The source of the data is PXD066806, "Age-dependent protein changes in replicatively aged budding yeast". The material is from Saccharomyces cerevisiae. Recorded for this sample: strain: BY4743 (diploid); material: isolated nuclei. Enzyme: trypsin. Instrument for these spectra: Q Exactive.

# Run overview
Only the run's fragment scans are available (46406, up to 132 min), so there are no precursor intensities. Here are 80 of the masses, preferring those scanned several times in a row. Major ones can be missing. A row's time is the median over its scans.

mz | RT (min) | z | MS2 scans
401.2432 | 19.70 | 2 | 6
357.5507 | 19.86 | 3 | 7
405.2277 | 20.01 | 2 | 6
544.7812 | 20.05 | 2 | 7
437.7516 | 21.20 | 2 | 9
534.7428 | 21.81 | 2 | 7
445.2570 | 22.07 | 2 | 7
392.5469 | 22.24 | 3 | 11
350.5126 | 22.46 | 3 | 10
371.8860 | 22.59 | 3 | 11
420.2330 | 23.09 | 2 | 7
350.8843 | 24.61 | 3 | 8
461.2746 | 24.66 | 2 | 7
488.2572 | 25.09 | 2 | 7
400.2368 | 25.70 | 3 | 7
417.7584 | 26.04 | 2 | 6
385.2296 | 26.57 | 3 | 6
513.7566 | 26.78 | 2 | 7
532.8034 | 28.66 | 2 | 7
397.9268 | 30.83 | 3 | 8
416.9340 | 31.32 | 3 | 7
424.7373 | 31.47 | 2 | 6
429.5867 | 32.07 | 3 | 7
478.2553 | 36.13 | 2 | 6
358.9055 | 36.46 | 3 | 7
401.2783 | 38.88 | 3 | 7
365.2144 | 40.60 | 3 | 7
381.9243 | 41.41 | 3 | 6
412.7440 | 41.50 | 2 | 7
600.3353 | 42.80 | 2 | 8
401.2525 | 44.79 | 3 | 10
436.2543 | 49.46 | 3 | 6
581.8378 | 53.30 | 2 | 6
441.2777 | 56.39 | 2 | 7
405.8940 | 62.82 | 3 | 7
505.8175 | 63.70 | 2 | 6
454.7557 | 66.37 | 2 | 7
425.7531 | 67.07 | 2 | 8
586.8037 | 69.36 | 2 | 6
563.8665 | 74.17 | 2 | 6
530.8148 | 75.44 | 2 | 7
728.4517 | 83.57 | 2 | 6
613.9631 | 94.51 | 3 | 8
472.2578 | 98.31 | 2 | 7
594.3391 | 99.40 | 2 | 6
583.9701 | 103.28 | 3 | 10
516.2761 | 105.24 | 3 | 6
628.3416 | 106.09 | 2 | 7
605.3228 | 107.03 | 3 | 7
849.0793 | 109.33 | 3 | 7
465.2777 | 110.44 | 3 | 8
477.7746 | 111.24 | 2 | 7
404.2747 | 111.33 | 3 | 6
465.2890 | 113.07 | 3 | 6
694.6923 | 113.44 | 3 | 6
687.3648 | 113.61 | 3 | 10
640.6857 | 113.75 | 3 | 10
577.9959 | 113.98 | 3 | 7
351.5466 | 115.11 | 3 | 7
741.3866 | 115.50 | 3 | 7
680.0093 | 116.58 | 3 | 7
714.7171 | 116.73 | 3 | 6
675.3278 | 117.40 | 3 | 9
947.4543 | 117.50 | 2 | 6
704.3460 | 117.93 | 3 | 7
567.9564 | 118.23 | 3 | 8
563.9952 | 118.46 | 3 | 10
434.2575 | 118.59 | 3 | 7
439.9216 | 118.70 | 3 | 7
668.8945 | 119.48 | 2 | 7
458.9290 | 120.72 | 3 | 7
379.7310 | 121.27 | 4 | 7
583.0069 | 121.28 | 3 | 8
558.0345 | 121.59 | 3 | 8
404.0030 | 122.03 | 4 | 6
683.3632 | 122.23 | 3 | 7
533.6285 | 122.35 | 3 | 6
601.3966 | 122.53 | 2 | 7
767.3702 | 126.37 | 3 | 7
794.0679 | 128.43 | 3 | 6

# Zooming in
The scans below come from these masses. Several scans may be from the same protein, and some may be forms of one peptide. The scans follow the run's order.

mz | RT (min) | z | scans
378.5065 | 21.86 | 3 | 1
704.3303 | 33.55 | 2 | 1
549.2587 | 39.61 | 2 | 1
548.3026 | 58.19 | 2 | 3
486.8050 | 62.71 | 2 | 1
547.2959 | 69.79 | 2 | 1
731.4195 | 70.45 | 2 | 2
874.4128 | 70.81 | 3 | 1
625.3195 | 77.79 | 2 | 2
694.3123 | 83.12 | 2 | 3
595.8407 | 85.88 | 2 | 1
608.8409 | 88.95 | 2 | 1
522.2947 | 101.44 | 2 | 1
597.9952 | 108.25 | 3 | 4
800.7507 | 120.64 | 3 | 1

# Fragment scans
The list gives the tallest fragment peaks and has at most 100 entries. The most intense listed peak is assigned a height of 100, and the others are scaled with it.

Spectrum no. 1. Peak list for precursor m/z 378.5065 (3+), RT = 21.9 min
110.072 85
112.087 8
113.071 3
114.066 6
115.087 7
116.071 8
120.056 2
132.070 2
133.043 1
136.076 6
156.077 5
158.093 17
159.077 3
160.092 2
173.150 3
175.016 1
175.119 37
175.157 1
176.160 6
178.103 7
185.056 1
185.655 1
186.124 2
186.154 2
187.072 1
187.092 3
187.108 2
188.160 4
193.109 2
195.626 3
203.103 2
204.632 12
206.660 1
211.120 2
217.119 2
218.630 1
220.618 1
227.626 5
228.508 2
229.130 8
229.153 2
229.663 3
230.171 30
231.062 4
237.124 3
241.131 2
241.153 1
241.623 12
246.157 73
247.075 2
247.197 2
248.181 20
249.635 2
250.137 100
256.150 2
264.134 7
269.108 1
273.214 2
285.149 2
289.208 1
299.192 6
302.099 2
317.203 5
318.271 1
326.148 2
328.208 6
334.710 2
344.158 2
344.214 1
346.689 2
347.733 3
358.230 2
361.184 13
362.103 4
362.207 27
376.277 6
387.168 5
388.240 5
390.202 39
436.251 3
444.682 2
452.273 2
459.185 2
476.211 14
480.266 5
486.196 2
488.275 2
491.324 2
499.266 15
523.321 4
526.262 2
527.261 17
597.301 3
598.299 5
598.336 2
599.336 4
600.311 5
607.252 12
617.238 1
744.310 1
Suggested sequence: [+229.1629]-C[+57.0215]HMDDAR
Reliability: 0.99
Source protein: Homocitrate synthase, mitochondrial (LYS21, Q12122)
Explained peaks:
Imm-H	110.072
y2	246.157
b1	390.202
y1	175.119
tag ion	230.171
a1	362.207
y1-17	158.093
b2	527.261
a2	499.266
y4	476.211
y3	361.184
y5	607.252
Imm-R-17	112.087
y2-17	229.130
b2^2	264.134
b4^2	387.168
MDD internal	362.103
DD internal	231.062
DA-28 internal	159.077
y3-17	344.158
b5^2	444.682
MD internal	247.075
DDA internal	302.099
y4-17	459.185
Imm-C(cam)	133.043
y6	744.310
DA internal	187.072
HM internal	269.108

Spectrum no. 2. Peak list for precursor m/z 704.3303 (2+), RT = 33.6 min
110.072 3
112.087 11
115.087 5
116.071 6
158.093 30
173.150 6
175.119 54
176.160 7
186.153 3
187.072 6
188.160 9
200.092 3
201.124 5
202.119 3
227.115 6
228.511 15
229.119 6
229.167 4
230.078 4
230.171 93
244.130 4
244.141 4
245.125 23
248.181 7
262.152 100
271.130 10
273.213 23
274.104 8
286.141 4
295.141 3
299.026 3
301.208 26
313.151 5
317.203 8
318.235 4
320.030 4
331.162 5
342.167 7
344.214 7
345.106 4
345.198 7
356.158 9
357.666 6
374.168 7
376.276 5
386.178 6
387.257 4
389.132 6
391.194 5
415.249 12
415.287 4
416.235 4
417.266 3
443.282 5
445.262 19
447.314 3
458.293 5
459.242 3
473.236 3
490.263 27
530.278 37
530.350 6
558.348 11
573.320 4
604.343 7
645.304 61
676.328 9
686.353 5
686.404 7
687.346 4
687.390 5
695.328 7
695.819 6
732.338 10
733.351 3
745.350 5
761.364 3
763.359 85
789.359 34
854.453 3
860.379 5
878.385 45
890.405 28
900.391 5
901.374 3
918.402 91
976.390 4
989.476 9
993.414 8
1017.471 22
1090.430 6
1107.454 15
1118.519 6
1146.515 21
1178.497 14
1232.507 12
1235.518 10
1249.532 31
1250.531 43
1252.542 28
Suggested sequence: [+229.1629]-ANDDSGEVESR
Reliability: 0.99
Source protein: ATPase family gene 2 protein (AFG2, P32794)
Explained peaks:
y2	262.152
tag ion	230.171
b7	918.402
y7	763.359
b4	645.304
y1	175.119
y8	878.385
b3	530.278
b6	789.359
y1-17	158.093
a7	890.405
y4	490.263
b1	301.208
y2-17	245.125
a1	273.213
b8	1017.471
b9	1146.515
y10	1107.454
b2	415.249
Imm-R-17	112.087
b5	732.338
a8	989.476
y6	676.328
y9	993.414
SGE internal	274.104
parent-18^2	695.328
y3-17	374.168
GE internal	187.072
parent-17^2	695.819
a9	1118.519
EV internal	229.119
y10-17	1090.430
DSGE internal	389.132
EV-28 internal	201.124
y7-18	745.350
y8-18	860.379
y3	391.194
b7-18	900.391
ND internal	230.078
GEV internal	286.141
y9-17	976.390
NDD internal	345.106
y2-18	244.141
a2	387.257
y4-17	473.236
b7-17	901.374
a6	761.364

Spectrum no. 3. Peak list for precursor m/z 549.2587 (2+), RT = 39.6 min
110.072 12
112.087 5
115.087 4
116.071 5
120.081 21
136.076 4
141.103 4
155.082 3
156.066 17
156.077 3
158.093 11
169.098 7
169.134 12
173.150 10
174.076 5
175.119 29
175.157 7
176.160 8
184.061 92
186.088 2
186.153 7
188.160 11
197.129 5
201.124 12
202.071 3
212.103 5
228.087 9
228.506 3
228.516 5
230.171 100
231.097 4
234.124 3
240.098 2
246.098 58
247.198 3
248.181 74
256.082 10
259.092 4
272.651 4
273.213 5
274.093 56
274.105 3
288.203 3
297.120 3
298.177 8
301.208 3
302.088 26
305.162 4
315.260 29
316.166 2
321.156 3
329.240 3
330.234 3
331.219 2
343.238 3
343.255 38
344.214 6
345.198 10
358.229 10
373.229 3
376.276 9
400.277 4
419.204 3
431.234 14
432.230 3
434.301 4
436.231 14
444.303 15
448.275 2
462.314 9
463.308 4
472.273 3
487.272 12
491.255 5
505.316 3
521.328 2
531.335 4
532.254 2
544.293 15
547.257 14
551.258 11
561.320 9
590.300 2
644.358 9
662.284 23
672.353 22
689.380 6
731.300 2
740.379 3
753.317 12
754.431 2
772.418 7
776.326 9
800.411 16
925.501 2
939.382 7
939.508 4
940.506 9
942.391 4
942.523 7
Suggested sequence: [+229.1629]-DSDDNFR
Reliability: 0.90
Source protein: Serine/threonine-protein kinase HRK1 (HRK1, Q08732)
Explained peaks:
tag ion	230.171
y1	175.119
b4	662.284
Imm-F	120.081
y3	436.231
b3	547.257
y6	753.317
y1-17	158.093
y4	551.258
b1	345.198
b5	776.326
Imm-R-17	112.087
y2-17	305.162
y3-17	419.204
b2	432.230

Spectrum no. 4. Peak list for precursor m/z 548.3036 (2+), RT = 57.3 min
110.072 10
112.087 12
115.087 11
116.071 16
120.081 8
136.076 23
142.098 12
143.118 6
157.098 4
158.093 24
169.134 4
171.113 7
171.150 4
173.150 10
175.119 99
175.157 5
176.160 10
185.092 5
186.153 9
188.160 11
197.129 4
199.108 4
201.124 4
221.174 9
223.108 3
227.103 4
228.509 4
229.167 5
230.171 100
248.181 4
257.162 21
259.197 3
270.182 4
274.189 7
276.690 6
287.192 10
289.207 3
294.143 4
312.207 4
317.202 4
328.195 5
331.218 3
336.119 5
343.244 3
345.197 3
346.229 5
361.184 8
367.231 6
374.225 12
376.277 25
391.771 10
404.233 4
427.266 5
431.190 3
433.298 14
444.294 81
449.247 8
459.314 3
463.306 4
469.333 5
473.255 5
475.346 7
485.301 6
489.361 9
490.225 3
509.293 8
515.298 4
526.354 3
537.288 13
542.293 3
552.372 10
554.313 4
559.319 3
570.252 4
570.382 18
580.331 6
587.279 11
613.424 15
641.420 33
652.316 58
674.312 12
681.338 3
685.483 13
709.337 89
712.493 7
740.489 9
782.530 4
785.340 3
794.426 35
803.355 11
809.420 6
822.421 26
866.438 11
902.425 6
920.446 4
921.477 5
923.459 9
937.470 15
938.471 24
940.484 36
Suggested sequence: [+229.1629]-GSYDGIVR
Reliability: 0.99
Source protein: Ribosome biogenesis protein YTM1 (YTM1, Q12024)
Explained peaks:
tag ion	230.171
y1	175.119
b5	709.337
y4	444.294
b4	652.316
a6	794.426
b6	822.421
y1-17	158.093
Imm-Y	136.076
y2-17	257.162
b3	537.288
Imm-R-17	112.087
b2	374.225
b1	287.192
a3	509.293
y2	274.189
y7	809.420
a2	346.229
YDG internal	336.119
y4-17	427.266
GIV internal	270.182
y5	559.319
y5-17	542.293
a5	681.338
a1	259.197

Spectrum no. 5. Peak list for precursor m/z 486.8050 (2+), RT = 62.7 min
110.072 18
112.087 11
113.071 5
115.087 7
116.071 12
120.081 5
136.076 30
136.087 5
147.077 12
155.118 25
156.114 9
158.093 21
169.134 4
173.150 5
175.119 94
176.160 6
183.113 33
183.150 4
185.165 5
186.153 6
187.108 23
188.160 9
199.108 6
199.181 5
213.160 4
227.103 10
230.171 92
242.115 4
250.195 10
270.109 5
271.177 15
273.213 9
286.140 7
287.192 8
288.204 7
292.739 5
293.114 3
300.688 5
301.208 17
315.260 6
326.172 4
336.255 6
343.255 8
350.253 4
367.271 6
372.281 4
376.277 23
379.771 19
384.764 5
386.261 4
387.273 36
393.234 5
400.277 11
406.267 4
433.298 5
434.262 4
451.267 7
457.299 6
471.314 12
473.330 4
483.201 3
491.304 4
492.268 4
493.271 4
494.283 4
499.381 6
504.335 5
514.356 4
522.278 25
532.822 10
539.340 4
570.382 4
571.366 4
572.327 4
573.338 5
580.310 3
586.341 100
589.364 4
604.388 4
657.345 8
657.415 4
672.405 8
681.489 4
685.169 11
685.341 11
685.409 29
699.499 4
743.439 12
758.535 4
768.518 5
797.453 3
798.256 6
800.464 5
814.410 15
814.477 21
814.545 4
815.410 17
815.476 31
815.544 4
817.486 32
Suggested sequence: [+229.1629]-AVADVIR
Reliability: 0.98
Source protein: T-complex protein 1 subunit gamma (CCT3, P39077) (or a close relative)
Explained peaks:
b4	586.341
y1	175.119
tag ion	230.171
y3	387.273
b5	685.409
y1-17	158.093
b1	301.208
y2-17	271.177
b3	471.314
Imm-R-17	112.087
b2	400.277
a1	273.213
y6	672.405
y2	288.204
VAD internal	286.140
y5	573.338
a2	372.281
a5	657.415

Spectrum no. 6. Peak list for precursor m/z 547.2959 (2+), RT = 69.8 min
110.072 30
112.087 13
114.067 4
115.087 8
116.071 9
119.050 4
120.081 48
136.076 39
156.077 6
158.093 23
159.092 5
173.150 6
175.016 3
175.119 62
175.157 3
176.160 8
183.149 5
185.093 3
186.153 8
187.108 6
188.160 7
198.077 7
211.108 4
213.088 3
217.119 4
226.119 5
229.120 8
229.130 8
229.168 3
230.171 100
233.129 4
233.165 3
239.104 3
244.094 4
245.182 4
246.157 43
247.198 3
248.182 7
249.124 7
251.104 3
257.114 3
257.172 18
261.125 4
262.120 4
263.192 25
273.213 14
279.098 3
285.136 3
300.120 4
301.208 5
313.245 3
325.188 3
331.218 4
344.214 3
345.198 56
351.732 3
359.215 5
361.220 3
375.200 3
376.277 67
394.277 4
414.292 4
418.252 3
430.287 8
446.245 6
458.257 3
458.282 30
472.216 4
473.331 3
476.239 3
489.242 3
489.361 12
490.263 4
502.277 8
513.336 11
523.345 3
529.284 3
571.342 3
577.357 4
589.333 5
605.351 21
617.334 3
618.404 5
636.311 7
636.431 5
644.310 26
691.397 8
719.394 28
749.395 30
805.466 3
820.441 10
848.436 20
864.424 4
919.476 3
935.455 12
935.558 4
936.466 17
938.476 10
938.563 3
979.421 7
Suggested sequence: [+229.1629]-DIFNEAR
Reliability: 0.99
Source protein: ATPase family gene 2 protein (AFG2, P32794)
Explained peaks:
tag ion	230.171
y1	175.119
b1	345.198
Imm-F	120.081
y2	246.157
y6	749.395
b2	458.282
b4	719.394
y1-17	158.093
b3	605.351
b5	848.436
Imm-R-17	112.087
a5	820.441
a4	691.397
a2	430.287
y2-17	229.130
y5	636.311
y4-17	472.216
a3	577.357
y4	489.242
y3	375.200
b6	919.476

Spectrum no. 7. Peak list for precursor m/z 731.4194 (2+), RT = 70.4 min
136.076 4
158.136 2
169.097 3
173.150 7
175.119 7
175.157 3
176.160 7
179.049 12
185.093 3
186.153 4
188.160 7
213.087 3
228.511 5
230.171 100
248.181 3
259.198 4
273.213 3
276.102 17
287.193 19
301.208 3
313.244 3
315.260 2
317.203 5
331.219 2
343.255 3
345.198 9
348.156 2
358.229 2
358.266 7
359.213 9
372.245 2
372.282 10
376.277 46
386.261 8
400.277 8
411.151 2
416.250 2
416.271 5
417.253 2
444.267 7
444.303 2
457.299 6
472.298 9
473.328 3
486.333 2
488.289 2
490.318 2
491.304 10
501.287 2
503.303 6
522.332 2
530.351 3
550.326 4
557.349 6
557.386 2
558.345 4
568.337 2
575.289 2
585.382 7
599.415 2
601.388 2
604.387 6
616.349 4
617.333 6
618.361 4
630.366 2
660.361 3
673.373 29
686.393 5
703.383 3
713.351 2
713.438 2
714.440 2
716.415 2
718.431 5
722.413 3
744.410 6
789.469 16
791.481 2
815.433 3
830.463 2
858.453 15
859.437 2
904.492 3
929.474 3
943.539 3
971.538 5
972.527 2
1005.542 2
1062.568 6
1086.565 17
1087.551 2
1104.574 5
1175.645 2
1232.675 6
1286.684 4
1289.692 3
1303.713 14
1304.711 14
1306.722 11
Suggested sequence: [+229.1629]-GLGTDANIDK[+229.1629]
Reliability: 0.99
Source protein: ATPase family gene 2 protein (AFG2, P32794)
Explained peaks:
tag ion	230.171
y1	376.277
b5	673.373
b1	287.193
b9	1086.565
y5	789.469
b7	858.453
y2	491.304
a2	372.282
b2	400.277
y1-18	358.266
b6	744.410
y3	604.387
b3	457.299
y8	1062.568
b8	971.538
y4	718.431
a1	259.198
b4	558.345
parent-18^2	722.413
a4	530.351
y6	904.492
a8	943.539
a6	716.415
y7	1005.542
y9	1175.645
a7	830.463

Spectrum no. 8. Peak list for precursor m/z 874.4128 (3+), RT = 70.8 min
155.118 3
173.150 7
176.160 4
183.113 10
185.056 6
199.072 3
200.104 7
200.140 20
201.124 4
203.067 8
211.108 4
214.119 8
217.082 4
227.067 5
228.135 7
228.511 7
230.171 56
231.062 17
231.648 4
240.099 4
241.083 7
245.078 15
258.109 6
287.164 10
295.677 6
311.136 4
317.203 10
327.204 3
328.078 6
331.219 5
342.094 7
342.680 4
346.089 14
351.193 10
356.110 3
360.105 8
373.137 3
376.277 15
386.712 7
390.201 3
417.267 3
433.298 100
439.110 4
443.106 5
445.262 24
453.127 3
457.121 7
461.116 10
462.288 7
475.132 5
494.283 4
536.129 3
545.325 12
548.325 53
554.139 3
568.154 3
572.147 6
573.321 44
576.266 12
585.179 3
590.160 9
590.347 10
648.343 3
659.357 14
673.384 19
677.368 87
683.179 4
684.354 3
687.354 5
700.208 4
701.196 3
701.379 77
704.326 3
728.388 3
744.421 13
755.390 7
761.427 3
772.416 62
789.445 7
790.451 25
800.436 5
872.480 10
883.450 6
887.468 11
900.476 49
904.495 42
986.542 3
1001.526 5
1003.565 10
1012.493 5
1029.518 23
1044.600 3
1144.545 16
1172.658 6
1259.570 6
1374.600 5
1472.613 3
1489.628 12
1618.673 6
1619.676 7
Suggested sequence: [+229.1629]-SQQQAQEDDDDEVNIEDGK[+229.1629]
Reliability: 0.99
Source protein: Ribosome biogenesis protein YTM1 (YTM1, Q12024)
Explained peaks:
y2	433.298
y4	677.368
b4	701.379
b5	772.416
tag ion	230.171
y3	548.325
b6	900.476
b3	573.321
y6	904.495
y5	790.451
b2	445.262
b7	1029.518
NI-28 internal	200.140
a4	673.384
DD internal	231.062
b8	1144.545
ED internal	245.078
y1	376.277
DDD internal	346.089
y4-18	659.357
a5	744.421
a3	545.325
b11	1489.628
y6-17	887.468
b1	317.203
y7	1003.565
a6	872.480
DDDD internal	461.116
VN internal	214.119
EDD internal	360.105
DD-28 internal	203.067
EDD-18 internal	342.094
b5-17	755.390
QA internal	200.104
b12+i	1619.676
NI internal	228.135
b9	1259.570
b12	1618.673
b6-17	883.450
QE internal	258.109
b10	1374.600
a7	1001.526
EDDD internal	475.132
ED-18 internal	227.067
b7-17	1012.493
QE-18 internal	240.099
ED-28 internal	217.082
b4-17	684.354
b11-17	1472.613
a2	417.267
VNI internal	327.204
y7-17	986.542
QED internal	373.137

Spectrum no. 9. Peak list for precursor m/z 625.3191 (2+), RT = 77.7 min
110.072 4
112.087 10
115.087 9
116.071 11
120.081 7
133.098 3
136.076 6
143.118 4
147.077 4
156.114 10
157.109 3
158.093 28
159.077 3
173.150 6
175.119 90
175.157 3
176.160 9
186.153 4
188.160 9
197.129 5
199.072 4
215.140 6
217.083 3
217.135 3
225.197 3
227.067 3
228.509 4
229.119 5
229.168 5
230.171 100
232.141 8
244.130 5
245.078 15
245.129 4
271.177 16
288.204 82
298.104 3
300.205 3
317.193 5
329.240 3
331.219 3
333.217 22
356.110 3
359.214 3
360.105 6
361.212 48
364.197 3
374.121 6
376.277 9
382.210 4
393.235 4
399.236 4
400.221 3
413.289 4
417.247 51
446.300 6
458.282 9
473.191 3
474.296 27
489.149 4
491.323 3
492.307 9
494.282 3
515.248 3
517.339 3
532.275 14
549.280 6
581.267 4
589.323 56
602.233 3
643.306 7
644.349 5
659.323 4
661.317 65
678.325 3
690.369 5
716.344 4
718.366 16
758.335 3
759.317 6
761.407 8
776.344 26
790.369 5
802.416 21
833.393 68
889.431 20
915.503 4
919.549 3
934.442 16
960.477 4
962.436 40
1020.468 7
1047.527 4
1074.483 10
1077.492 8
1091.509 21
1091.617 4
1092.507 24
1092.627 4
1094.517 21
Suggested sequence: [+229.1629]-DLMEDELR
Reliability: 0.55
Explained peaks:
tag ion	230.171
y1	175.119
y2	288.204
b5	833.393
y5	661.317
b3	589.323
y3	417.247
b6	962.436
y1-17	158.093
b4	718.366
a6	934.442
y2-17	271.177
ED internal	245.078
y4	532.275
Imm-R-17	112.087
b2	458.282
y5-18	643.306
EDE internal	374.121
a4	690.369
y3-18	399.236
y1-18	157.109
ED-28 internal	217.083
ED-18 internal	227.067
EDE-18 internal	356.110
y4-17	515.248
y3-17	400.221

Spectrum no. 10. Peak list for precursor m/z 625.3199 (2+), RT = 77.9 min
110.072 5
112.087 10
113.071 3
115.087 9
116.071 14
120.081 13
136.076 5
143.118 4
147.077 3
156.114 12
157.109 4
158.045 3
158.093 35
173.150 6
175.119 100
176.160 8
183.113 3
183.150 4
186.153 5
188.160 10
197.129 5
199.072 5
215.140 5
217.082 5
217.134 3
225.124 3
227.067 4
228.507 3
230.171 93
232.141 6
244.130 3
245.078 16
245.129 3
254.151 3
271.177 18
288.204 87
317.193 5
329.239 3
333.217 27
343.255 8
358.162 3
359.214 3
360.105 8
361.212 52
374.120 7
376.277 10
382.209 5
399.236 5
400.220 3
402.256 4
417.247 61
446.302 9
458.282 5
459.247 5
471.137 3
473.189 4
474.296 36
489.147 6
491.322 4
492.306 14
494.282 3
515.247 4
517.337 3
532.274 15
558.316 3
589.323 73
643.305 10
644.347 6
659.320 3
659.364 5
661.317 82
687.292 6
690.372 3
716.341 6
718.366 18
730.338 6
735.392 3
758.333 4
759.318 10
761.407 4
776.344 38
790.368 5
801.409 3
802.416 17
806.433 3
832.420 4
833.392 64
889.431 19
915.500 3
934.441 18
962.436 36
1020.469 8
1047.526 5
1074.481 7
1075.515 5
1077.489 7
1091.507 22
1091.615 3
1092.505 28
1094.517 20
Suggested sequence: [+229.1629]-DLMEDELR
Reliability: 0.45
Explained peaks:
y1	175.119
tag ion	230.171
y2	288.204
y5	661.317
b3	589.323
b5	833.392
y3	417.247
b6	962.436
y1-17	158.093
y2-17	271.177
a6	934.441
b4	718.366
ED internal	245.078
y4	532.274
Imm-R-17	112.087
y5-18	643.305
EDE internal	374.120
a7	1047.526
b2	458.282
ED-28 internal	217.082
y3-18	399.236
b7	1075.515
y1-18	157.109
y4-17	515.247
ED-18 internal	227.067
a4	690.372
DEL internal	358.162
y3-17	400.220

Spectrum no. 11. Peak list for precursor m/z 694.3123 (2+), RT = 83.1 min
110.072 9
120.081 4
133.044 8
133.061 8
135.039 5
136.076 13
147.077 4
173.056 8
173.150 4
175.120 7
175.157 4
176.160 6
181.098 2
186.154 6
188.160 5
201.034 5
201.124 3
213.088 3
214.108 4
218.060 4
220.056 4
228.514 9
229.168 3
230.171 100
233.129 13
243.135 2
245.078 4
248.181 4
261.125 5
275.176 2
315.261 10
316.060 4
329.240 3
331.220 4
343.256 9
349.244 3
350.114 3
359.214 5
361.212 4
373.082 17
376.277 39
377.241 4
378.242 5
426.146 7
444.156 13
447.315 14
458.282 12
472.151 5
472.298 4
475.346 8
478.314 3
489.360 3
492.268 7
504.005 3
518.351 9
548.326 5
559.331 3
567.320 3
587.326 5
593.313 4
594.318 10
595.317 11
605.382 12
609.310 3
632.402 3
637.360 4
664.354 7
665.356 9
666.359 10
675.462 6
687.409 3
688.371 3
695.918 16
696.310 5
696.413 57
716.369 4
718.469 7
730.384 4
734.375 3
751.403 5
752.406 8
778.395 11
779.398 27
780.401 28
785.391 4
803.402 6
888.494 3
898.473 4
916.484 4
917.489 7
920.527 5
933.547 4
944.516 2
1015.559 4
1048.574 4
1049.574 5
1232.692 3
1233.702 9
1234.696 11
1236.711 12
Suggested sequence: unassigned

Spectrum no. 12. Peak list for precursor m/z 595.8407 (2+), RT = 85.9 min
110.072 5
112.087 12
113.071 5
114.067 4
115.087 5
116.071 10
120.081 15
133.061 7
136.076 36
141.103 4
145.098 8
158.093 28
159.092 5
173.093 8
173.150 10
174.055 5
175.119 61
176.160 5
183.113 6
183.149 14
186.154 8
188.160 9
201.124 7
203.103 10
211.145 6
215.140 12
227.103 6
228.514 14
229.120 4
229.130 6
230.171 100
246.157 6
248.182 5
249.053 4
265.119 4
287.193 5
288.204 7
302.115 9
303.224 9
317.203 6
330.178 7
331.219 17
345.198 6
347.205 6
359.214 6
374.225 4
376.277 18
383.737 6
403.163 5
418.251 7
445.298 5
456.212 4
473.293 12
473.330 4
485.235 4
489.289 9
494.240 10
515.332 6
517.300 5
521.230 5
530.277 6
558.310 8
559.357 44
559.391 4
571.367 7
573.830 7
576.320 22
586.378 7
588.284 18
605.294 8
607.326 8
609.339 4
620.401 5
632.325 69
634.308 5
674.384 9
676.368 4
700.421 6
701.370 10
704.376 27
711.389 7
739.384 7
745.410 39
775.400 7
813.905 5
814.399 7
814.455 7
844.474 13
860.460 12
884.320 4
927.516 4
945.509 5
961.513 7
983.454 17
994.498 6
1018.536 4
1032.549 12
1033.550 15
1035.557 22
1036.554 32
Suggested sequence: [+229.1629]-TWDLVTAR
Reliability: 0.99
Source protein: Ribosome biogenesis protein YTM1 (YTM1, Q12024)
Explained peaks:
tag ion	230.171
b3	632.325
y1	175.119
y5	559.357
b4	745.410
y1-17	158.093
b1	331.219
b5	844.474
y7	860.460
Imm-R-17	112.087
a1	303.224
y6	674.384
y3-17	330.178
y2	246.157
y2-17	229.130
y3	347.205
b2	517.300
Imm-W	159.092
b6-18	927.516

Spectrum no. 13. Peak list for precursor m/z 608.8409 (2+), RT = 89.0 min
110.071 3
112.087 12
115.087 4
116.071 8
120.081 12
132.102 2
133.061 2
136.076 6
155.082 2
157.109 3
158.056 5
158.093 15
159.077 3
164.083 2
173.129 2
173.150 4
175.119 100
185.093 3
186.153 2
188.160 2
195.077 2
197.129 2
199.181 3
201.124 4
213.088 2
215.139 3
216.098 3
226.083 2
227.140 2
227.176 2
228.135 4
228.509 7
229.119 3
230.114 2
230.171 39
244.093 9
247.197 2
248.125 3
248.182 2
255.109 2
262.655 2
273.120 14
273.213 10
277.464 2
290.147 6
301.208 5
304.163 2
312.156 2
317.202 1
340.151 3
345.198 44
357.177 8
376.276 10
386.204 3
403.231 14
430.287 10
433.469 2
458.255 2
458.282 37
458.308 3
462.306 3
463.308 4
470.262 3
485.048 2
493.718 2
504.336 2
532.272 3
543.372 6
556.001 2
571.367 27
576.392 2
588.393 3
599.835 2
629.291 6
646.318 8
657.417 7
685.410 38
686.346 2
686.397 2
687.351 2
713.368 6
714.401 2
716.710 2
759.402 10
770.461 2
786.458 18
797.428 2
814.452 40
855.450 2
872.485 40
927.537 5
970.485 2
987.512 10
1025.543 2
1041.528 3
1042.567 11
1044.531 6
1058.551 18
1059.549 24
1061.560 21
Suggested sequence: [+229.1629]-DILNEIDR
Reliability: 0.99
Source protein: T-complex protein 1 subunit gamma (CCT3, P39077)
Explained peaks:
y1	175.119
b1	345.198
b5	814.452
y7	872.485
tag ion	230.171
b4	685.410
b2	458.282
b3	571.367
a5	786.458
y1-17	158.093
y2-17	273.120
y3	403.231
Imm-R-17	112.087
b7	1042.567
a2	430.287
y6	759.402
NE internal	244.093
LNE internal	357.177
y5	646.318
a4	657.417
a3	543.372
y2	290.147
y5-17	629.291
b6	927.537
ID-28 internal	201.124
LN internal	228.135
NE-28 internal	216.098
y3-17	386.204
y1-18	157.109
ID internal	229.119
IL-28 internal	199.181
ILNE internal	470.262
y4	532.272
NE-18 internal	226.083
IL internal	227.176
parent-18^2	599.835
b7-17	1025.543
b5-17	797.428
a1	317.202

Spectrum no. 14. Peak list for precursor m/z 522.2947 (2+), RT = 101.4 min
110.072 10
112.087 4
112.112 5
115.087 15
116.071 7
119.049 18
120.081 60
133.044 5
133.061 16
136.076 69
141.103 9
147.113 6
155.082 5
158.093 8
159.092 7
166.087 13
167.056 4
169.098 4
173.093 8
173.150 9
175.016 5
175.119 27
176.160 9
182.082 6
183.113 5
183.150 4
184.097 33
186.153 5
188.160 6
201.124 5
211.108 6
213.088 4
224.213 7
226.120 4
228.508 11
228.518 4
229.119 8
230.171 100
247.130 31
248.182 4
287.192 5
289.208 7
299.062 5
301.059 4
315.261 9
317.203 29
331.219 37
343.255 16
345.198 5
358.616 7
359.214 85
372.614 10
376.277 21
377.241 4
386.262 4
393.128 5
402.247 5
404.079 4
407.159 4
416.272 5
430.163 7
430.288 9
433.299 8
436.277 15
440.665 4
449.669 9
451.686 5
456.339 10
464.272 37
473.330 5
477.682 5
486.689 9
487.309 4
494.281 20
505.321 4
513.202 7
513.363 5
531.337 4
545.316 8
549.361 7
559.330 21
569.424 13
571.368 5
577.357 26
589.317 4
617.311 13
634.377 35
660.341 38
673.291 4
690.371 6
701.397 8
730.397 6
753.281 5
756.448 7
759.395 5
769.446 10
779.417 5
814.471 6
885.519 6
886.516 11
Suggested sequence: no peptide assigned

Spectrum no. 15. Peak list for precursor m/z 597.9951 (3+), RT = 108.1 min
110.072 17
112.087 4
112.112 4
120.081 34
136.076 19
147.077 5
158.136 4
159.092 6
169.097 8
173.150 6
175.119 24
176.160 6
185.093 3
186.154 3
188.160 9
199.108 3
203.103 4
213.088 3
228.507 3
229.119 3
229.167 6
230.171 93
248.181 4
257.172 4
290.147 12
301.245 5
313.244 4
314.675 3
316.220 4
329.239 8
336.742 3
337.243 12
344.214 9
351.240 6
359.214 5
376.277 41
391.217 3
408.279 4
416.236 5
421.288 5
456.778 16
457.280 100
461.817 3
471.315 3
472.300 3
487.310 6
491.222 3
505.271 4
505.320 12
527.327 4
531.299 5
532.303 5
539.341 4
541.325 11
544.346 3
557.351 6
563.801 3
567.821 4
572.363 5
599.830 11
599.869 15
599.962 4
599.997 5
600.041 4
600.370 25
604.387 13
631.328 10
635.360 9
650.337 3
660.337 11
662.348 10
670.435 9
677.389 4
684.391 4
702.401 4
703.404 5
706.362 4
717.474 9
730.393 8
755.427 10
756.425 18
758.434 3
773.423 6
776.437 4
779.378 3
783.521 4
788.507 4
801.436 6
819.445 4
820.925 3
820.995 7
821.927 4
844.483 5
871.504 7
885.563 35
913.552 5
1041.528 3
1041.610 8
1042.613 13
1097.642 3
Suggested sequence: unassigned

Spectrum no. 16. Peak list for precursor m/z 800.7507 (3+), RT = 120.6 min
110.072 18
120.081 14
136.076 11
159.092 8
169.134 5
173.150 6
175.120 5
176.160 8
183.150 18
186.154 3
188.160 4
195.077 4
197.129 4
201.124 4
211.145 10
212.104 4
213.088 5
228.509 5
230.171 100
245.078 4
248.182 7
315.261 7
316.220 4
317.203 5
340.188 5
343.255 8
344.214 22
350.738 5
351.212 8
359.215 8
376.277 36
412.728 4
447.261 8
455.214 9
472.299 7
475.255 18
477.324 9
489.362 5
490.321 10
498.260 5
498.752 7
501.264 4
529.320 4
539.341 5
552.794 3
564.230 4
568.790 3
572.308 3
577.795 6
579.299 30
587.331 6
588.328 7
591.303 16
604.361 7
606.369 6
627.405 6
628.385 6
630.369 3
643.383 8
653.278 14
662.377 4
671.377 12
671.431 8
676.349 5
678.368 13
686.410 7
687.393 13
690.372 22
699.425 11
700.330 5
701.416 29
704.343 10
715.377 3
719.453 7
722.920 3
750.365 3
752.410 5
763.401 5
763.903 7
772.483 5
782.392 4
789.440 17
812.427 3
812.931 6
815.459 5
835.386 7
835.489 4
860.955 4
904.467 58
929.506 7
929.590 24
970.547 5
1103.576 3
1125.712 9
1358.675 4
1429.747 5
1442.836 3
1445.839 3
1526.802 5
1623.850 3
Suggested sequence: [+229.1629]-EMTVVDPLEDINNPNNK[+229.1629]
Reliability: 0.99
Source protein: Ribosome biogenesis protein YTM1 (YTM1, Q12024)
Explained peaks:
tag ion	230.171
b6	904.467
y1	376.277
y4	701.416
b4	690.372
b5	789.440
b3	591.303
y2	490.321
DPLE internal	455.214
y4^2	351.212
b1	359.215
y6	929.506
y3	604.361
y3-17	587.331
y5	815.459
PLE internal	340.188
b10	1358.675
a4	662.377

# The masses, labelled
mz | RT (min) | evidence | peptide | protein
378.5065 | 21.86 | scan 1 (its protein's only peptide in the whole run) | [+229.1629]-C[+57.0215]HMDDAR | LYS21 (rests on one peptide)
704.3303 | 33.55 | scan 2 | [+229.1629]-ANDDSGEVESR | AFG2
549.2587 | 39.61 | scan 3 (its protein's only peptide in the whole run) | [+229.1629]-DSDDNFR | HRK1 (rests on one peptide)
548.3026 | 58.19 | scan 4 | [+229.1629]-GSYDGIVR | YTM1
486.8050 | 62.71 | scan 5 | [+229.1629]-AVADVIR | CCT3 (or a close relative)
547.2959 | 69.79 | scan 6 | [+229.1629]-DIFNEAR | AFG2
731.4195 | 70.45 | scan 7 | [+229.1629]-GLGTDANIDK[+229.1629] | AFG2
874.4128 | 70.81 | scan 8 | [+229.1629]-SQQQAQEDDDDEVNIEDGK[+229.1629] | YTM1
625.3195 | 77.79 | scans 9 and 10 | [+229.1629]-DLMEDELR (uncertain) | -
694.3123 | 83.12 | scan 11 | not assigned | -
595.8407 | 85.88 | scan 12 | [+229.1629]-TWDLVTAR | YTM1
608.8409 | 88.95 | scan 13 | [+229.1629]-DILNEIDR | CCT3
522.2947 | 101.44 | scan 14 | not assigned | -
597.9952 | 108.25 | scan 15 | not assigned | -
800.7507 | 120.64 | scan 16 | [+229.1629]-EMTVVDPLEDINNPNNK[+229.1629] | YTM1

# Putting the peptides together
- Scans 2, 6 and 7: 3 peptides of ATPase family gene 2 protein (AFG2, P32794). These scans cover residues 329-335, 355-365 and 472-481 of its 780 residues.
- Scans 4, 8, 12 and 16: 4 peptides of Ribosome biogenesis protein YTM1 (YTM1, Q12024). These scans cover residues 121-128, 181-199, 240-256 and 314-321 of its 460 residues.
- Scans 5 and 13: 2 peptides of T-complex protein 1 subunit gamma (CCT3, P39077). These scans cover residues 30-36 and 387-394 of its 534 residues. 1 of the peptides could also come from a close relative.